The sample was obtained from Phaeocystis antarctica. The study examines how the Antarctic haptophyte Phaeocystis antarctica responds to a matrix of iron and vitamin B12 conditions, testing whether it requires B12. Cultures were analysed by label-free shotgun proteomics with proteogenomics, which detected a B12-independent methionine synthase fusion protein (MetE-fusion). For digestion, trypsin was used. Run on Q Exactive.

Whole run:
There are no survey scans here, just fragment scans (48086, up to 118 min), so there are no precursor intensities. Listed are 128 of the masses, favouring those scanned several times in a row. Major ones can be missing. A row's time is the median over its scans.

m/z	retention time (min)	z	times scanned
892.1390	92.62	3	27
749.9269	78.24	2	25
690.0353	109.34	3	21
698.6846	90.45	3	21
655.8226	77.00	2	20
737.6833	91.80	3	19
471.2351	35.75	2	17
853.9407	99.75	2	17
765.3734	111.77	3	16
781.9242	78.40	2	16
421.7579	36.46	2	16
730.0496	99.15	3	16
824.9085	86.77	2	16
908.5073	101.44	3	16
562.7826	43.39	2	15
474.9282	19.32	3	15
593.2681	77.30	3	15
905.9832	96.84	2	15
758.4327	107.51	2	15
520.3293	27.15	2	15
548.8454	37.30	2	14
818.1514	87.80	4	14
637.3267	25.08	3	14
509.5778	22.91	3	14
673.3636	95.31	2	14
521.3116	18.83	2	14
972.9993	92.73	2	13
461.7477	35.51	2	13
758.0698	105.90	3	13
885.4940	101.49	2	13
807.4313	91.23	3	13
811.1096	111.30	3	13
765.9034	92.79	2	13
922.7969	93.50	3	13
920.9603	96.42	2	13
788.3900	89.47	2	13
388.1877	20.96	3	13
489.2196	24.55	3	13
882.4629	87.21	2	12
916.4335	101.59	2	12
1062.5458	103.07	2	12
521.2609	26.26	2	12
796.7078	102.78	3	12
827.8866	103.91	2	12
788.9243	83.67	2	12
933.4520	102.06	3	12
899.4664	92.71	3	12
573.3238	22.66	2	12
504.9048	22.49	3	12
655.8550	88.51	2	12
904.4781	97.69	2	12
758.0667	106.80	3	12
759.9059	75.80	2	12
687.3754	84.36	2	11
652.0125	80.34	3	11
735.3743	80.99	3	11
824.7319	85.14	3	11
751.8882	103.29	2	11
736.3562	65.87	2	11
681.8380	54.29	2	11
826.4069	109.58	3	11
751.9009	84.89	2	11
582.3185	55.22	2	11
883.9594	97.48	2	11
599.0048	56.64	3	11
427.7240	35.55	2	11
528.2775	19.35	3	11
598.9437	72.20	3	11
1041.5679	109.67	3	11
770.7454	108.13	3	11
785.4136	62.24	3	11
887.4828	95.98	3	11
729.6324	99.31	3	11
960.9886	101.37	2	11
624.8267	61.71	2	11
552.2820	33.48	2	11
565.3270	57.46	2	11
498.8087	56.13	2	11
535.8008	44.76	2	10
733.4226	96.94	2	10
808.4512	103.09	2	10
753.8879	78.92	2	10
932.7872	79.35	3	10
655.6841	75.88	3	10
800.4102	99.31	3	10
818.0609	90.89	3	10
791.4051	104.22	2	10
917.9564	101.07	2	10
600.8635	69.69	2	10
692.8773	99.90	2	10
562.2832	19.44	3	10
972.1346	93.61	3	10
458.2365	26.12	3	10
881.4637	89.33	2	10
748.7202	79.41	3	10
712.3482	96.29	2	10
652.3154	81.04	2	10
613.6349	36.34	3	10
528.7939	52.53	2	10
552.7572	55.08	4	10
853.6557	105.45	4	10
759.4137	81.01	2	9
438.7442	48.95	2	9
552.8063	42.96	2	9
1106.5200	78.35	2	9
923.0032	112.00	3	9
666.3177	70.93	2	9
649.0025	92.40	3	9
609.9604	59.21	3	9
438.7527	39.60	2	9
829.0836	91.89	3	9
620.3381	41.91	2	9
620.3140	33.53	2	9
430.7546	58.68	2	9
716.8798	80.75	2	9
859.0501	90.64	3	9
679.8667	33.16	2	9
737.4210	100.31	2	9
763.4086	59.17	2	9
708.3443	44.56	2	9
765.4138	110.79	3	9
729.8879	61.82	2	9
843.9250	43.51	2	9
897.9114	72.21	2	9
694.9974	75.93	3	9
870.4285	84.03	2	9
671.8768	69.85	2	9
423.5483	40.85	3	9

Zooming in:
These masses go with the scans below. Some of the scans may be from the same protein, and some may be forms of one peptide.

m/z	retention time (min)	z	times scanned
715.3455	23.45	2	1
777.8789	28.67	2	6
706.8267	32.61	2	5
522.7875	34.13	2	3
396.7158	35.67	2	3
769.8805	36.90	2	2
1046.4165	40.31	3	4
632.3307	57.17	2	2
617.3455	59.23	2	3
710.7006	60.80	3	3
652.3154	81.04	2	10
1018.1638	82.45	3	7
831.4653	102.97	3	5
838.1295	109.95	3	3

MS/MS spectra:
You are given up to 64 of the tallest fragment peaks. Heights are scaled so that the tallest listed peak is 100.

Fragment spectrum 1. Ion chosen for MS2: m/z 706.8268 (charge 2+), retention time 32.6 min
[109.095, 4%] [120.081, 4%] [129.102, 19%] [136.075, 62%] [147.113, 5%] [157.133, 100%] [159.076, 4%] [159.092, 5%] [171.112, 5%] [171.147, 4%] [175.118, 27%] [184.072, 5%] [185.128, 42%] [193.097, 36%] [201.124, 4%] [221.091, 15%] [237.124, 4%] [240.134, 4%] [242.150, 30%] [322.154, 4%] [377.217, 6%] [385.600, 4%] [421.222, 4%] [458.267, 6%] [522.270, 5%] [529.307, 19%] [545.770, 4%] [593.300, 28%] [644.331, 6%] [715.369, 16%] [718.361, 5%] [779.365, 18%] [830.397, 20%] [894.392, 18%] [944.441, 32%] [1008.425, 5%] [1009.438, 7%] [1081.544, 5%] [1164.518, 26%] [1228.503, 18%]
Peak annotations:
| m/z | ion |
|---|---|
| 157.133 | a2 |
| 136.075 | immonium Y |
| 185.128 | b2 |
| 193.097 | internal GY-CO |
| 944.441 | y9-CH4SO |
| 242.150 | b3 |
| 593.300 | y5 |
| 175.118 | y1 |
| 1164.518 | y11-CH4SO |
| 830.397 | y8-CH4SO |
| 529.307 | y5-CH4SO |
| 894.392 | y8 |
| 779.365 | y7 |
| 1228.503 | y11 |
| 715.369 | y7-CH4SO |
| 221.091 | internal GY |
| 644.331 | y6-CH4SO |
| 458.267 | y4-CH4SO |
| 522.270 | y4 |
| 171.112 | internal IG |
| 1008.425 | y9 |
| 322.154 | y2 |
| 421.222 | y3 |
| 201.124 | internal TV |
Candidates:
1) AIGYNDADATVM[Oxidation]R, 99%
From: Uncharacterized protein (PANT1444_LOCUS8448, A0A7S0EI28)

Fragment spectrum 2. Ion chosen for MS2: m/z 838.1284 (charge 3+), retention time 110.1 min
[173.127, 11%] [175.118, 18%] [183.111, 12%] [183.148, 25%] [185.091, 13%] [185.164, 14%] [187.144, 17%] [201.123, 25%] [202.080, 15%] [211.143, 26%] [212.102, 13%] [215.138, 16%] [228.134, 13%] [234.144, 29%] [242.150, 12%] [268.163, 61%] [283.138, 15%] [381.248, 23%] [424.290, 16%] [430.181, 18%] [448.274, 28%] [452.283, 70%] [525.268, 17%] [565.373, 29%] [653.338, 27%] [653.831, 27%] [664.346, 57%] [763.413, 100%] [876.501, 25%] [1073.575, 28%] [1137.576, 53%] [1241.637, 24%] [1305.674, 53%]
Peak annotations:
| m/z | ion |
|---|---|
| 763.413 | y7 |
| 452.283 | internal PLGLA |
| 268.163 | b3 |
| 664.346 | y6 |
| 1137.576 | y10 |
| 1305.674 | y12 |
| 234.144 | y2 |
| 448.274 | y4 |
| 1073.575 | y10-CH4SO |
| 653.338 | y12²⁺ |
| 211.143 | internal PL |
| 876.501 | y8 |
| 183.148 | internal PL-CO |
| 201.123 | internal LS |
| 381.248 | b4 |
| 187.144 | internal TL-CO |
| 215.138 | internal TL |
| 202.080 | internal SN |
| 283.138 | internal NPA |
| 212.102 | internal NP |
| 242.150 | internal GLA |
| 183.111 | internal LS-H2O |
| 173.127 | internal LS-CO |
Candidates:
1) AVPLGLALLSASNPANM[Oxidation]IVTDTLSK, 90%
From: 26S proteasome non-ATPase regulatory subunit RPN1 C-terminal domain-containing protein (PANT1444_LOCUS9254, A0A7S0HML4)

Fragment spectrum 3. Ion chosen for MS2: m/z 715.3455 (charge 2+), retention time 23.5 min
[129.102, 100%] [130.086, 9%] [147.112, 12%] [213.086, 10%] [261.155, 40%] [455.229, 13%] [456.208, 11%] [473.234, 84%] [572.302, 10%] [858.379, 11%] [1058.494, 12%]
Peak annotations:
| m/z | ion |
|---|---|
| 129.102 | y1-H2O |
| 473.234 | y4 |
| 261.155 | y2 |
| 455.229 | y4-H2O |
| 147.112 | y1 |
| 1058.494 | y9 |
| 858.379 | b8 |
| 456.208 | y4-NH3 |
| 213.086 | internal PD |
| 572.302 | y5 |
| 130.086 | y1-NH3 |
Candidates:
1) [Acetyl]-SGGKEEEVVPDNK, 90%
From: glycylpeptide N-tetradecanoyltransferase (PANT1444_LOCUS13242, A0A7S0HSS9)

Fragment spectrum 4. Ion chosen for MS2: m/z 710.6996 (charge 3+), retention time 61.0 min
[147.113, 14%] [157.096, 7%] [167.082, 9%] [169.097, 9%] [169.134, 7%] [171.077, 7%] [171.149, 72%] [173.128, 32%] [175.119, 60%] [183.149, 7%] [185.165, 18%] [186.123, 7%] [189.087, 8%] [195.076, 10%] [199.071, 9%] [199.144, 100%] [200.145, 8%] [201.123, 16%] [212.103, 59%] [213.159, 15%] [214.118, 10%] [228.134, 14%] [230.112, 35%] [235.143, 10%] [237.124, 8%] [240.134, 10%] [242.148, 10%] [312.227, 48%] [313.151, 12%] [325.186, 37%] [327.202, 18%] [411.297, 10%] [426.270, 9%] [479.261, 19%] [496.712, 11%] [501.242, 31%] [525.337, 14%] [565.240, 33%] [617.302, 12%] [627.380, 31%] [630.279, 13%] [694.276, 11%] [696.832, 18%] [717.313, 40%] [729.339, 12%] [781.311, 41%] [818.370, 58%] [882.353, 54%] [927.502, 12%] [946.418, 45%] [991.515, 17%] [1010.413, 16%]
Peak annotations:
| m/z | ion |
|---|---|
| 199.144 | b2 |
| 171.149 | a2 |
| 175.119 | y1 |
| 882.353 | y8 |
| 312.227 | b3 |
| 946.418 | y9-CH4SO |
| 781.311 | y7 |
| 717.313 | y7-CH4SO |
| 325.186 | internal PNI |
| 565.240 | y5 |
| 501.242 | y5-CH4SO |
| 327.202 | internal LVN |
| 1010.413 | y9 |
| 525.337 | b5 |
| 630.279 | y6-CH4SO |
| 496.712 | y9-H2O²⁺ |
| 694.276 | y6 |
| 411.297 | b4 |
| 426.270 | internal VLVN |
Candidates:
1) VVLVNPNIATVQTSEGM[Oxidation]ADR, 99%
From: Carbamoyl phosphate synthase ATP-binding domain-containing protein (PANT1444_LOCUS1868, A0A7S0DZ91)

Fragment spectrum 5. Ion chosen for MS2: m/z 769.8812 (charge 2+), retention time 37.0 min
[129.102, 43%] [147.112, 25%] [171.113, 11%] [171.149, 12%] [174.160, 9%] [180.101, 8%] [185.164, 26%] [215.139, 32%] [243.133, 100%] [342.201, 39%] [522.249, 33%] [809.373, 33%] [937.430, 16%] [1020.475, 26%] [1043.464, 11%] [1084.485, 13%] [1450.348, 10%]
Peak annotations:
| m/z | ion |
|---|---|
| 243.133 | b2 |
| 129.102 | y1-H2O |
| 342.201 | b3 |
| 809.373 | y7 |
| 215.139 | a2 |
| 1020.475 | y9-CH4SO |
| 147.112 | y1 |
| 937.430 | y8 |
| 1084.485 | y9 |
Candidates:
1) LEVIM[Oxidation]QTSSMQQK, 99%
From: Uncharacterized protein (PANT1444_LOCUS8833, A0A7S0EL28)

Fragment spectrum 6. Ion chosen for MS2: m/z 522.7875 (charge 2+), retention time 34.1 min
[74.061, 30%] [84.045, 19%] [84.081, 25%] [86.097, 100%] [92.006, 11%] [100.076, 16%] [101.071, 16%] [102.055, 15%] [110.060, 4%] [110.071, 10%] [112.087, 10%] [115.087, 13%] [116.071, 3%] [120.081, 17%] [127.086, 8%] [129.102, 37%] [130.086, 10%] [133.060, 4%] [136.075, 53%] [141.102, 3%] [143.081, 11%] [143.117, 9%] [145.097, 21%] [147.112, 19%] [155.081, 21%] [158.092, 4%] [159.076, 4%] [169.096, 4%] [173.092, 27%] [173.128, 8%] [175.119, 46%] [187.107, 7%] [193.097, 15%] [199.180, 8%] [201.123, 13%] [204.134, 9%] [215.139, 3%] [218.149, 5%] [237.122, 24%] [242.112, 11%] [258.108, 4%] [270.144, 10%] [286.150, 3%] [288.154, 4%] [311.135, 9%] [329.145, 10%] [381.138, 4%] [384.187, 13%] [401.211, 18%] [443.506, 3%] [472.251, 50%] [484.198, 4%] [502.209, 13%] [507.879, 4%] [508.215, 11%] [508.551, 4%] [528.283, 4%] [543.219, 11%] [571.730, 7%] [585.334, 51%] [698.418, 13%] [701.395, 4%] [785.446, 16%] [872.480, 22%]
Peak annotations:
| m/z | ion |
|---|---|
| 86.097 | immonium L/I |
| 585.334 | y5 |
| 472.251 | y4 |
| 74.061 | immonium T |
| 173.092 | b2 |
| 872.480 | y8 |
| 155.081 | b2-H2O |
| 145.097 | a2 |
| 84.045 | immonium E-H2O |
| 401.211 | y3 |
| 785.446 | y7 |
| 102.055 | immonium E |
| 384.187 | y3-NH3 |
| 698.418 | y6 |
| 242.112 | b3-H2O |
| 270.144 | internal SSL-H2O |
| 112.087 | immonium R-NH3 |
| 329.145 | b4-H2O |
| 288.154 | internal SSL |
| 286.150 | y2-H2O |
Candidates:
1) ATSSLLAPRE, 99%
From: Small ribosomal subunit protein uS5 (PANT1444_LOCUS16169, A0A7S0F1S5)

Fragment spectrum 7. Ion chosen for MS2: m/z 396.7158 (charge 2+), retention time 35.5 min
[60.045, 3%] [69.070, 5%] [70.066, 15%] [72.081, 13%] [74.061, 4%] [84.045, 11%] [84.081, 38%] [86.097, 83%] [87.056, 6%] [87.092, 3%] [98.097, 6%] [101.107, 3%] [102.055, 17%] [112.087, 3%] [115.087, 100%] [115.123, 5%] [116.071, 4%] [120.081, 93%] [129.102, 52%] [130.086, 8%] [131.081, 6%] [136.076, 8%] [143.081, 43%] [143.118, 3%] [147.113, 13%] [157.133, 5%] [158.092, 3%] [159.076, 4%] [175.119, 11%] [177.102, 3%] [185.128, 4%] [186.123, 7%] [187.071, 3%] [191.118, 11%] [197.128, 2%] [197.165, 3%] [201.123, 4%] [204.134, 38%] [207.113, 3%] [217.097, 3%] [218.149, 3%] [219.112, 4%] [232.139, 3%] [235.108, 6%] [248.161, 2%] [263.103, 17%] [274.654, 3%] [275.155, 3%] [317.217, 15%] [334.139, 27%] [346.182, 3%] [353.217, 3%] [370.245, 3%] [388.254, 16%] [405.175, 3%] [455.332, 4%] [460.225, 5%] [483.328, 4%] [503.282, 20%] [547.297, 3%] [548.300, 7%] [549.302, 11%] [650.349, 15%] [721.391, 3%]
Peak annotations:
| m/z | ion |
|---|---|
| 115.087 | a2 |
| 120.081 | immonium F |
| 86.097 | immonium L/I |
| 129.102 | y1-H2O |
| 143.081 | b2 |
| 204.134 | y2 |
| 84.081 | immonium K-NH3 |
| 334.139 | internal AFD |
| 503.282 | y5 |
| 263.103 | internal FD |
| 388.254 | y4 |
| 317.217 | y3 |
| 650.349 | y6 |
| 147.113 | y1 |
| 191.118 | internal AF-CO |
| 130.086 | y1-NH3 |
| 186.123 | y2-H2O |
| 235.108 | internal FD-CO |
| 157.133 | internal AL-CO |
| 159.076 | internal DA-CO |
| 219.112 | internal AF |
| 185.128 | internal AL |
| 370.245 | y4-H2O |
| 721.391 | y7 |
| 101.107 | immonium K |
| 187.071 | internal DA |
| 405.175 | b4 |
Candidates:
1) AAFDALGK, 99%
From: Small ribosomal subunit protein uS5 (PANT1444_LOCUS16169, A0A7S0F1S5)

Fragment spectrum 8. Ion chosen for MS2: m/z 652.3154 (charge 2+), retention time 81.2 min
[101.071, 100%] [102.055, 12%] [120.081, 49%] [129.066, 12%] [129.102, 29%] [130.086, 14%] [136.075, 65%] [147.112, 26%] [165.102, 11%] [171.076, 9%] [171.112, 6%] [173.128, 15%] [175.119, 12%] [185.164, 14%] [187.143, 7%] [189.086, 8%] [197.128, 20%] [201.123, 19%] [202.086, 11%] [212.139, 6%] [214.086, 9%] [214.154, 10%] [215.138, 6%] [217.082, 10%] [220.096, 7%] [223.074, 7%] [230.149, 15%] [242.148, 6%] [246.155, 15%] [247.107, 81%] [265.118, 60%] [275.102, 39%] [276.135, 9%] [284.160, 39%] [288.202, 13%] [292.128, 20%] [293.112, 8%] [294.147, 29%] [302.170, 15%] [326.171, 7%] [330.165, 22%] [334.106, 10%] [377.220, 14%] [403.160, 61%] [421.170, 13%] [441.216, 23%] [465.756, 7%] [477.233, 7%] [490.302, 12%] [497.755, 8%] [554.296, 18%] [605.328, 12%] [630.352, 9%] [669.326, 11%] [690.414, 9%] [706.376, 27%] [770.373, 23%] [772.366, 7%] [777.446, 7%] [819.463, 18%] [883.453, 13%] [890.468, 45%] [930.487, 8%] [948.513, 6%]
Peak annotations:
| m/z | ion |
|---|---|
| 101.071 | immonium Q |
| 136.075 | immonium Y |
| 403.160 | b3-H2O |
| 265.118 | a2 |
| 120.081 | immonium F |
| 275.102 | b2-H2O |
| 294.147 | y2 |
| 129.102 | y1-H2O |
| 706.376 | y6-CH4SO |
| 147.112 | y1 |
| 441.216 | y3 |
| 770.373 | y6 |
| 330.165 | internal ITD |
| 554.296 | y4 |
| 819.463 | y7-CH4SO |
| 230.149 | y2-CH4SO |
| 130.086 | y1-NH3 |
| 883.453 | y7 |
| 421.170 | b3 |
| 490.302 | y4-CH4SO |
| 605.328 | y5-CH4SO |
| 102.055 | a1 |
| 669.326 | y5 |
| 276.135 | y2-H2O |
| 293.112 | b2 |
| 477.233 | internal TDLF |
Candidates:
1) EYQITDLFM[Oxidation]K, 99%
From: Small ribosomal subunit protein uS5 (PANT1444_LOCUS16169, A0A7S0F1S5)

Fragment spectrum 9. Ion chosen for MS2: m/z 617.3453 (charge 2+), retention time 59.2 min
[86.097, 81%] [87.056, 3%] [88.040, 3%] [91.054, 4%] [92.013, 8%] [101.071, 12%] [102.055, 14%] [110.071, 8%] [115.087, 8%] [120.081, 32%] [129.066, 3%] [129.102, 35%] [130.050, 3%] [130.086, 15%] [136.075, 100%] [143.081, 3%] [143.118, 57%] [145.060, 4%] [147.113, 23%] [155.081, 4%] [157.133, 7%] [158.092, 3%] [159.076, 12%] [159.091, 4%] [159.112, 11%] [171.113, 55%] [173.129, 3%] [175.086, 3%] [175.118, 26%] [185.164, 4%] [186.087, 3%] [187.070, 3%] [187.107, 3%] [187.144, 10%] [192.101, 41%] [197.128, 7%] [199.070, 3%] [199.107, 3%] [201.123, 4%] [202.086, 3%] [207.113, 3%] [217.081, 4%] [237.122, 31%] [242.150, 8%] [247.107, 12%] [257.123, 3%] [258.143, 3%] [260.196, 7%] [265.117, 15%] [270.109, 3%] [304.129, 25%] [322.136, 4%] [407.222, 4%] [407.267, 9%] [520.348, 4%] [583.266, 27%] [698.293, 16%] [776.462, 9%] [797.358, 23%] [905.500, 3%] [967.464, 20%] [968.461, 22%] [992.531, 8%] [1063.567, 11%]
Peak annotations:
| m/z | ion |
|---|---|
| 86.097 | immonium L/I |
| 143.118 | a2 |
| 171.113 | b2 |
| 129.102 | y1-H2O |
| 120.081 | immonium F |
| 147.113 | y1 |
| 130.086 | y1-NH3 |
| 102.055 | immonium E |
| 1063.567 | y10 |
| 407.267 | y3 |
| 776.462 | y7 |
| 992.531 | y9 |
| 242.150 | b3 |
| 260.196 | y2 |
| 520.348 | y4 |
| 87.056 | immonium N |
| 905.500 | y8 |
| 257.123 | internal ANA |
Candidates:
1) VAASEANAIFLK, 99%
From: Uncharacterized protein (PANT1444_LOCUS8833, A0A7S0EL28)
Probable second peptide in the scan: YTGIVDC[Carbamidomethyl]FTR/2 at m/z 616.29, with y1 175.118, b2 265.117, b3 322.136, y4 583.266, y5 698.293, y6 797.358, y8 967.464

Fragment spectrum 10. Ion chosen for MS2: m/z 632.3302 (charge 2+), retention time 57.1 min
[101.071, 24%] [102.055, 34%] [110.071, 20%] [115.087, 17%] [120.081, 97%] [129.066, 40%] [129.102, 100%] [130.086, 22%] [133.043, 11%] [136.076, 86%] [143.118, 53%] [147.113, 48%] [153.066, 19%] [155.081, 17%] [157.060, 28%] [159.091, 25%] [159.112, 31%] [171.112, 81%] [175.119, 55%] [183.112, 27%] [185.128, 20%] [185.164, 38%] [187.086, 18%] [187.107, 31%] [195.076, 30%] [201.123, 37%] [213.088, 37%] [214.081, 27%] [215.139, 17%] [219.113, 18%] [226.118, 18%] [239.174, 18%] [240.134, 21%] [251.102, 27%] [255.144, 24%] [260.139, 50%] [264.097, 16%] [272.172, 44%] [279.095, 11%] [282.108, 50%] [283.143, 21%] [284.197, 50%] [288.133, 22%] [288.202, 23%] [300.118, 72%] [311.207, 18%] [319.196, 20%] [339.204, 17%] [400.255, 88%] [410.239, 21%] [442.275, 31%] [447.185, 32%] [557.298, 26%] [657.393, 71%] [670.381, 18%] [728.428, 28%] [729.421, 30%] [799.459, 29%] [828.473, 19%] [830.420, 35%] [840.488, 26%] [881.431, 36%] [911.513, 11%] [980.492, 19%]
Peak annotations:
| m/z | ion |
|---|---|
| 129.102 | y1-H2O |
| 120.081 | immonium F |
| 300.118 | b3-H2O |
| 657.393 | y7 |
| 147.113 | y1 |
| 213.088 | b2-H2O |
| 102.055 | a1 |
| 447.185 | b4-H2O |
| 799.459 | y9 |
| 728.428 | y8 |
| 130.086 | y1-NH3 |
| 410.239 | internal PAGLA |
| 240.134 | internal AAP |
| 319.196 | y3 |
| 226.118 | internal PAG |
| 339.204 | internal PAGL |
Candidates:
1) [Acetyl]-STSFAAPAGLATK, 90%
From: Thioredoxin domain-containing protein (PANT1444_LOCUS19807, A0A7S0NEU8)

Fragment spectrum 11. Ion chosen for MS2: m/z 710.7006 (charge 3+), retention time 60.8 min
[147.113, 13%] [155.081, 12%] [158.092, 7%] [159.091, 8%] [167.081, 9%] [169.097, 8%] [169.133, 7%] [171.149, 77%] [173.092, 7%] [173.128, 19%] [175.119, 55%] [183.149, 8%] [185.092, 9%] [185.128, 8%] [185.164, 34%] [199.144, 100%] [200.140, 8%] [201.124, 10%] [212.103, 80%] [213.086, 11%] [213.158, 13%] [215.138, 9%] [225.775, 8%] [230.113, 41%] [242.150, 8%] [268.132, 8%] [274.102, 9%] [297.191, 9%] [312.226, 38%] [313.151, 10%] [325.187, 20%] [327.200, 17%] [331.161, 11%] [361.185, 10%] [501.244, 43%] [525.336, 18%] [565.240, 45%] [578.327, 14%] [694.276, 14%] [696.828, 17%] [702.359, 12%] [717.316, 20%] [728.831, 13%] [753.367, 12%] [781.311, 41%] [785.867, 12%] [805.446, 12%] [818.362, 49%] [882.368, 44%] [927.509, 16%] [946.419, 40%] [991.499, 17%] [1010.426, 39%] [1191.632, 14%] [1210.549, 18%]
The same precursor as scan 4 and at about the same time. Recurring here: that scan's b3, b5, y1, y5, y6, y7, y8 and y9.
Peak annotations:
| m/z | ion |
|---|---|
| 199.144 | b2 |
| 212.103 | internal NP |
| 171.149 | a2 |
| 175.119 | y1 |
| 818.362 | y8-CH4SO |
| 565.240 | y5 |
| 882.368 | y8 |
| 501.244 | y5-CH4SO |
| 230.113 | internal QT |
| 781.311 | y7 |
| 946.419 | y9-CH4SO |
| 1010.426 | y9 |
| 312.226 | b3 |
| 185.164 | internal VL-CO |
| 717.316 | y7-CH4SO |
| 325.187 | internal PNI |
| 173.128 | internal TV-CO |
| 525.336 | b5 |
| 1210.549 | y11 |
| 327.200 | internal LVN |
| 694.276 | y6 |
| 213.158 | internal VL |
| 155.081 | internal AT-H2O |
| 361.185 | y3 |
| 201.124 | internal TV |
| 274.102 | internal SEG |
| 185.128 | internal IA |
| 173.092 | internal AT |
| 158.092 | y1-NH3 |
Candidates:
1) VVLVNPNIATVQTSEGM[Oxidation]ADR, 99%
From: Carbamoyl phosphate synthase ATP-binding domain-containing protein (PANT1444_LOCUS1868, A0A7S0DZ91)

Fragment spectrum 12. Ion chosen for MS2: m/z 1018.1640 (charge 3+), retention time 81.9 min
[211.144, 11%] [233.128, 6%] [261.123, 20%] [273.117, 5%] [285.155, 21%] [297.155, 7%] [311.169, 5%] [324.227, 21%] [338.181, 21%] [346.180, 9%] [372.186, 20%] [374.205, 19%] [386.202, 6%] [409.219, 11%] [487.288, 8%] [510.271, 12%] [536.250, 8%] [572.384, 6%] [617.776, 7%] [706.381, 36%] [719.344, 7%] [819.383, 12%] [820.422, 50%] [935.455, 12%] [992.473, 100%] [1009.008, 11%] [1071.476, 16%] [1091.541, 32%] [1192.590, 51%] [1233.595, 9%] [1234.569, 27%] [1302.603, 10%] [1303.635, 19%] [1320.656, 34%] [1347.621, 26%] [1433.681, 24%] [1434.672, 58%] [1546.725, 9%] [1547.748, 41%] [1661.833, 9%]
Peak annotations:
| m/z | ion |
|---|---|
| 992.473 | y9 |
| 1192.590 | y11 |
| 820.422 | y7 |
| 706.381 | y6 |
| 1320.656 | y12 |
| 1091.541 | y10 |
| 1234.569 | b12 |
| 1347.621 | b13 |
| 285.155 | b3 |
| 338.181 | y2 |
| 372.186 | b4 |
| 1303.635 | y12-NH3 |
| 1071.476 | b11 |
| 935.455 | y8 |
| 510.271 | y4 |
| 409.219 | y3 |
| 297.155 | internal PAQ |
| 386.202 | internal QTVG |
| 273.117 | internal GGSA |
| 311.169 | internal NPV |
Candidates:
1) NGISPAQNM[Oxidation]AAYLGGSAIQTVGDNPVTAYR, 99%
From: Uncharacterized protein (PANT1444_LOCUS8833, A0A7S0EL28)

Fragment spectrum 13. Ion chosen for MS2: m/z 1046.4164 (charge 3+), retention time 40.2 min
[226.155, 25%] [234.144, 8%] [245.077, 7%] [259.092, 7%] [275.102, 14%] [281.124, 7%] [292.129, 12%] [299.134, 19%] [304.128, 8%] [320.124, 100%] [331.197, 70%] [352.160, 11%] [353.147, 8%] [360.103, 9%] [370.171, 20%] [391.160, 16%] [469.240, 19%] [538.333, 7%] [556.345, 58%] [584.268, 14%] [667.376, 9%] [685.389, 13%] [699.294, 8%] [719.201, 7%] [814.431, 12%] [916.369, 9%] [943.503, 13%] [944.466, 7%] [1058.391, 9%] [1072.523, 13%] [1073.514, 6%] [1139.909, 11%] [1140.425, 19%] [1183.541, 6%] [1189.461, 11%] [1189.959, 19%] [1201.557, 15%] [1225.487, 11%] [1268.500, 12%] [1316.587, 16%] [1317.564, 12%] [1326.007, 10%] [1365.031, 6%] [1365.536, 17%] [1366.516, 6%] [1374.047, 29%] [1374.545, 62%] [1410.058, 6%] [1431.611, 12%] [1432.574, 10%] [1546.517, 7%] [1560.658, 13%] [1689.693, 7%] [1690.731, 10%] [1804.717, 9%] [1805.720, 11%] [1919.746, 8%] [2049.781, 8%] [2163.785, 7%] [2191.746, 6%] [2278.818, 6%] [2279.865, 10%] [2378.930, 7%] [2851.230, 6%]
Peak annotations:
| m/z | ion |
|---|---|
| 320.124 | b3 |
| 331.197 | y3 |
| 1374.545 | y24²⁺ M+1 |
| 556.345 | y5 |
| 1374.047 | y24²⁺ |
| 226.155 | internal PK |
| 370.171 | internal APNS |
| 1189.959 | y20²⁺ M+1 |
| 299.134 | internal PNS |
| 469.240 | internal PNSAV |
| 1365.536 | y24-NH3²⁺ |
| 391.160 | b4 |
| 1316.587 | y11 |
| 1201.557 | y10 |
| 584.268 | internal PNSAVD |
| 1072.523 | y9 |
| 685.389 | y6 |
| 1560.658 | y13 |
| 292.129 | a3 |
| 1268.500 | y22²⁺ |
| 1431.611 | y12 |
| 814.431 | y7 |
| 1189.461 | y20²⁺ |
| 1805.720 | y15 M+1 |
| 1804.717 | y15 |
| 667.376 | y6-H2O |
| 360.103 | internal DDE |
| 234.144 | y2 |
| 1919.746 | y16 |
| 1689.693 | y14 |
| 259.092 | internal EE |
| 245.077 | internal DE |
| 281.124 | internal PNS-H2O |
| 538.333 | y5-H2O |
| 1365.031 | y24-H2O²⁺ |
| 2278.818 | y19 |
| 1183.541 | y10-H2O |
Candidates:
1) DGFAPNSAVDDEDDEEDDEEEEEPKPSK, 99%
From: Uncharacterized protein (PANT1444_LOCUS7594, A0A7S0EHN4)

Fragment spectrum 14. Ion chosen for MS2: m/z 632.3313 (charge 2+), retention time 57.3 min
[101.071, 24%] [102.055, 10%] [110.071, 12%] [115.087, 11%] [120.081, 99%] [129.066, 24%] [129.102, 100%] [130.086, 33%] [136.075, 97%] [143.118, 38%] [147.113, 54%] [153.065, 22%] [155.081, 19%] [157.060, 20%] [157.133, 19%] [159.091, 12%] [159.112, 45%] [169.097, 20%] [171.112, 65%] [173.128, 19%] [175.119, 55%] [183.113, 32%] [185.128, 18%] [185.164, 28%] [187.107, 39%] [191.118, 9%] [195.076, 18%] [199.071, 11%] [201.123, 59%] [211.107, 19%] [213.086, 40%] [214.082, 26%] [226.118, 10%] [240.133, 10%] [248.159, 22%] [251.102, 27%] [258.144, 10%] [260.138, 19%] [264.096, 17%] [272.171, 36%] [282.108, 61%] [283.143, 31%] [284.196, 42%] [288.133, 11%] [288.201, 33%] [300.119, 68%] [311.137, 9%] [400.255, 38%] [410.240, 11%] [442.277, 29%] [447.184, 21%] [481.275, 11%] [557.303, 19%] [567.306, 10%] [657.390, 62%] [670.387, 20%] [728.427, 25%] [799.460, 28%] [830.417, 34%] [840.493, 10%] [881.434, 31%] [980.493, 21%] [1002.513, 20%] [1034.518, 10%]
The same precursor as scan 10 and at about the same time. The peaks in common include scan 10's y1, y7, y8 and y9.
Peak annotations:
| m/z | ion |
|---|---|
| 129.102 | y1-H2O |
| 120.081 | immonium F |
| 300.119 | b3-H2O |
| 657.390 | y7 |
| 147.113 | y1 |
| 213.086 | b2-H2O |
| 130.086 | y1-NH3 |
| 799.460 | y9 |
| 728.427 | y8 |
| 248.159 | y2 |
| 447.184 | b4-H2O |
| 410.240 | internal PAGLA |
| 226.118 | internal PAG |
| 240.133 | internal AAP |
| 102.055 | a1 |
Candidates:
1) [Acetyl]-STSFAAPAGLATK, 90%
From: Thioredoxin domain-containing protein (PANT1444_LOCUS19807, A0A7S0NEU8)

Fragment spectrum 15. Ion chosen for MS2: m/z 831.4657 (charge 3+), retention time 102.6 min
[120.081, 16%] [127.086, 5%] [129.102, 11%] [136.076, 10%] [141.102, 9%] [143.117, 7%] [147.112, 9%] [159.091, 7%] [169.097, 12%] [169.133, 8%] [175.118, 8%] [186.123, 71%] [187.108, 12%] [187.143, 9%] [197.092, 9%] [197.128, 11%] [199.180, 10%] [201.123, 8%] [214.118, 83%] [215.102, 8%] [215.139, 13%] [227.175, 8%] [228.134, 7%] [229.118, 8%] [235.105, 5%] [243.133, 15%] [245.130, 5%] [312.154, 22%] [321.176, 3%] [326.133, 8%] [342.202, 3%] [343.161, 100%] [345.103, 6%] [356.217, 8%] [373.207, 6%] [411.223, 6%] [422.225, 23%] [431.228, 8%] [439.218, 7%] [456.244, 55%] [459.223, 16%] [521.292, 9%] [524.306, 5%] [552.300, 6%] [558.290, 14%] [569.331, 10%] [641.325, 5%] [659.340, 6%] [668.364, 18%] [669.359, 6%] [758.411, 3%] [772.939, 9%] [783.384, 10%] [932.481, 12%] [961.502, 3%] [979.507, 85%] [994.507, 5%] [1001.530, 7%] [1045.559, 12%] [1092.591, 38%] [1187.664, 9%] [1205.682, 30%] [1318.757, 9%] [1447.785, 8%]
Peak annotations: -
Candidates: no confident match
A peptide near this m/z would explain some peaks: NVEIILPVDFVTSSK/2 at m/z 830.96, with y1 147.112, b2 214.118, y3 321.176, b3 343.161, y4 422.225, b4 456.244, y5 521.292, b5 569.331, y6 668.364, y7 783.384, y9 979.507, y10 1092.591, y11 1205.682, y12 1318.757

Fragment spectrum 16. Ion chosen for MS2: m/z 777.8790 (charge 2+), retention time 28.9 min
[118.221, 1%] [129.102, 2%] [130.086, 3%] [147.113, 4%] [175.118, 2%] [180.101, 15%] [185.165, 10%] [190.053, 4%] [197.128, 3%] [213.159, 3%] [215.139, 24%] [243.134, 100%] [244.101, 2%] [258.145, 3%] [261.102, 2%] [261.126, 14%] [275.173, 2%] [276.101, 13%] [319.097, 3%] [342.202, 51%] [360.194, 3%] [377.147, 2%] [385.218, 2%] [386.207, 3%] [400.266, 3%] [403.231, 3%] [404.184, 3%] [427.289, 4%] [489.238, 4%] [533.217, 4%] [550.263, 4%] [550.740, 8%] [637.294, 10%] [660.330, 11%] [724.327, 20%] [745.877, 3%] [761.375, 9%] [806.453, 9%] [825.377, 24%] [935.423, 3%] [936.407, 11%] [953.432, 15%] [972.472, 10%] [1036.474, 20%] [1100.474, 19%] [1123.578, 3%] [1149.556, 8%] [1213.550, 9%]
Against scan 5, the neutral mass is about 16.00 Da heavier. Shared peaks include scan 5's b2, b3 and y1. Shifted by that mass: scan 5's y7 to 825.377, y8 to 953.432, y9 to 1100.474.
Peak annotations:
| m/z | ion |
|---|---|
| 243.134 | b2 |
| 342.202 | b3 |
| 825.377 | y7 |
| 215.139 | a2 |
| 1036.474 | y9-CH4SO |
| 724.327 | y6 |
| 1100.474 | y9 |
| 953.432 | y8 |
| 261.126 | internal IM[Oxidation] |
| 276.101 | internal M[Oxidation]Q |
| 660.330 | y6-CH4SO |
| 936.407 | y8-NH3 |
| 637.294 | y5 |
| 185.165 | internal VI-CO |
| 761.375 | y7-CH4SO |
| 1213.550 | y10 |
| 1149.556 | y10-CH4SO |
| 550.740 | y9²⁺ |
| 550.263 | y4 |
| 489.238 | internal EVIM[Oxidation] |
| 147.113 | y1 |
| 258.145 | y2-NH3 |
| 935.423 | y8-H2O |
| 386.207 | y3-NH3 |
| 403.231 | y3 |
| 213.159 | internal VI |
| 130.086 | y1-NH3 |
| 360.194 | internal VIM[Oxidation] |
| 404.184 | y7-H2O²⁺ |
| 745.877 | prec-CH4SO²⁺ |
| 377.147 | internal M[Oxidation]QT |
| 385.218 | y3-H2O |
| 275.173 | y2 |
| 129.102 | y1-H2O |
Candidates:
1) LEVIM[Oxidation]QTSSM[Oxidation]QQK, 99%
From: Uncharacterized protein (PANT1444_LOCUS8833, A0A7S0EL28)

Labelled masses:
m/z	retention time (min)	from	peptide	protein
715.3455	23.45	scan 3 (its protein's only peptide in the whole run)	[Acetyl]-SGGKEEEVVPDNK	glycylpeptide N-tetradecanoyltransferase (A0A7S0HSS9) (rests on one peptide)
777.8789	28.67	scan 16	LEVIM[Oxidation]QTSSM[Oxidation]QQK	Uncharacterized protein (A0A7S0EL28)
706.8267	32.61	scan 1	AIGYNDADATVM[Oxidation]R	Uncharacterized protein (A0A7S0EI28)
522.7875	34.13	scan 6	ATSSLLAPRE	Small ribosomal subunit protein uS5 (A0A7S0F1S5)
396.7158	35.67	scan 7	AAFDALGK	Small ribosomal subunit protein uS5 (A0A7S0F1S5)
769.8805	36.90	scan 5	LEVIM[Oxidation]QTSSMQQK	Uncharacterized protein (A0A7S0EL28)
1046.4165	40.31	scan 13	DGFAPNSAVDDEDDEEDDEEEEEPKPSK	Uncharacterized protein (A0A7S0EHN4)
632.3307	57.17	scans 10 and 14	[Acetyl]-STSFAAPAGLATK	Thioredoxin domain-containing protein (A0A7S0NEU8)
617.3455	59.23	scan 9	VAASEANAIFLK	Uncharacterized protein (A0A7S0EL28)
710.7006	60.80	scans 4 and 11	VVLVNPNIATVQTSEGM[Oxidation]ADR	Carbamoyl phosphate synthase ATP-binding domain-containing protein (A0A7S0DZ91)
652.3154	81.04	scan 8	EYQITDLFM[Oxidation]K	Small ribosomal subunit protein uS5 (A0A7S0F1S5)
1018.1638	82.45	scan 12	NGISPAQNM[Oxidation]AAYLGGSAIQTVGDNPVTAYR	Uncharacterized protein (A0A7S0EL28)
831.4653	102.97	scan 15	unlabelled	-
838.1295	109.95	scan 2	AVPLGLALLSASNPANM[Oxidation]IVTDTLSK	26S proteasome non-ATPase regulatory subunit RPN1 C-terminal domain-containing protein (A0A7S0HML4)

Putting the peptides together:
- Scans 5, 9, 12 and 16: 3 peptides of Uncharacterized protein (PANT1444_LOCUS8833, A0A7S0EL28). These scans cover residues 30-59, 78-89 and 251-263 of its 302 residues.
- Scans 6, 7 and 8: 3 peptides of Small ribosomal subunit protein uS5 (PANT1444_LOCUS16169, A0A7S0F1S5). These scans cover residues 68-77, 217-224 and 260-269 of its 269 residues.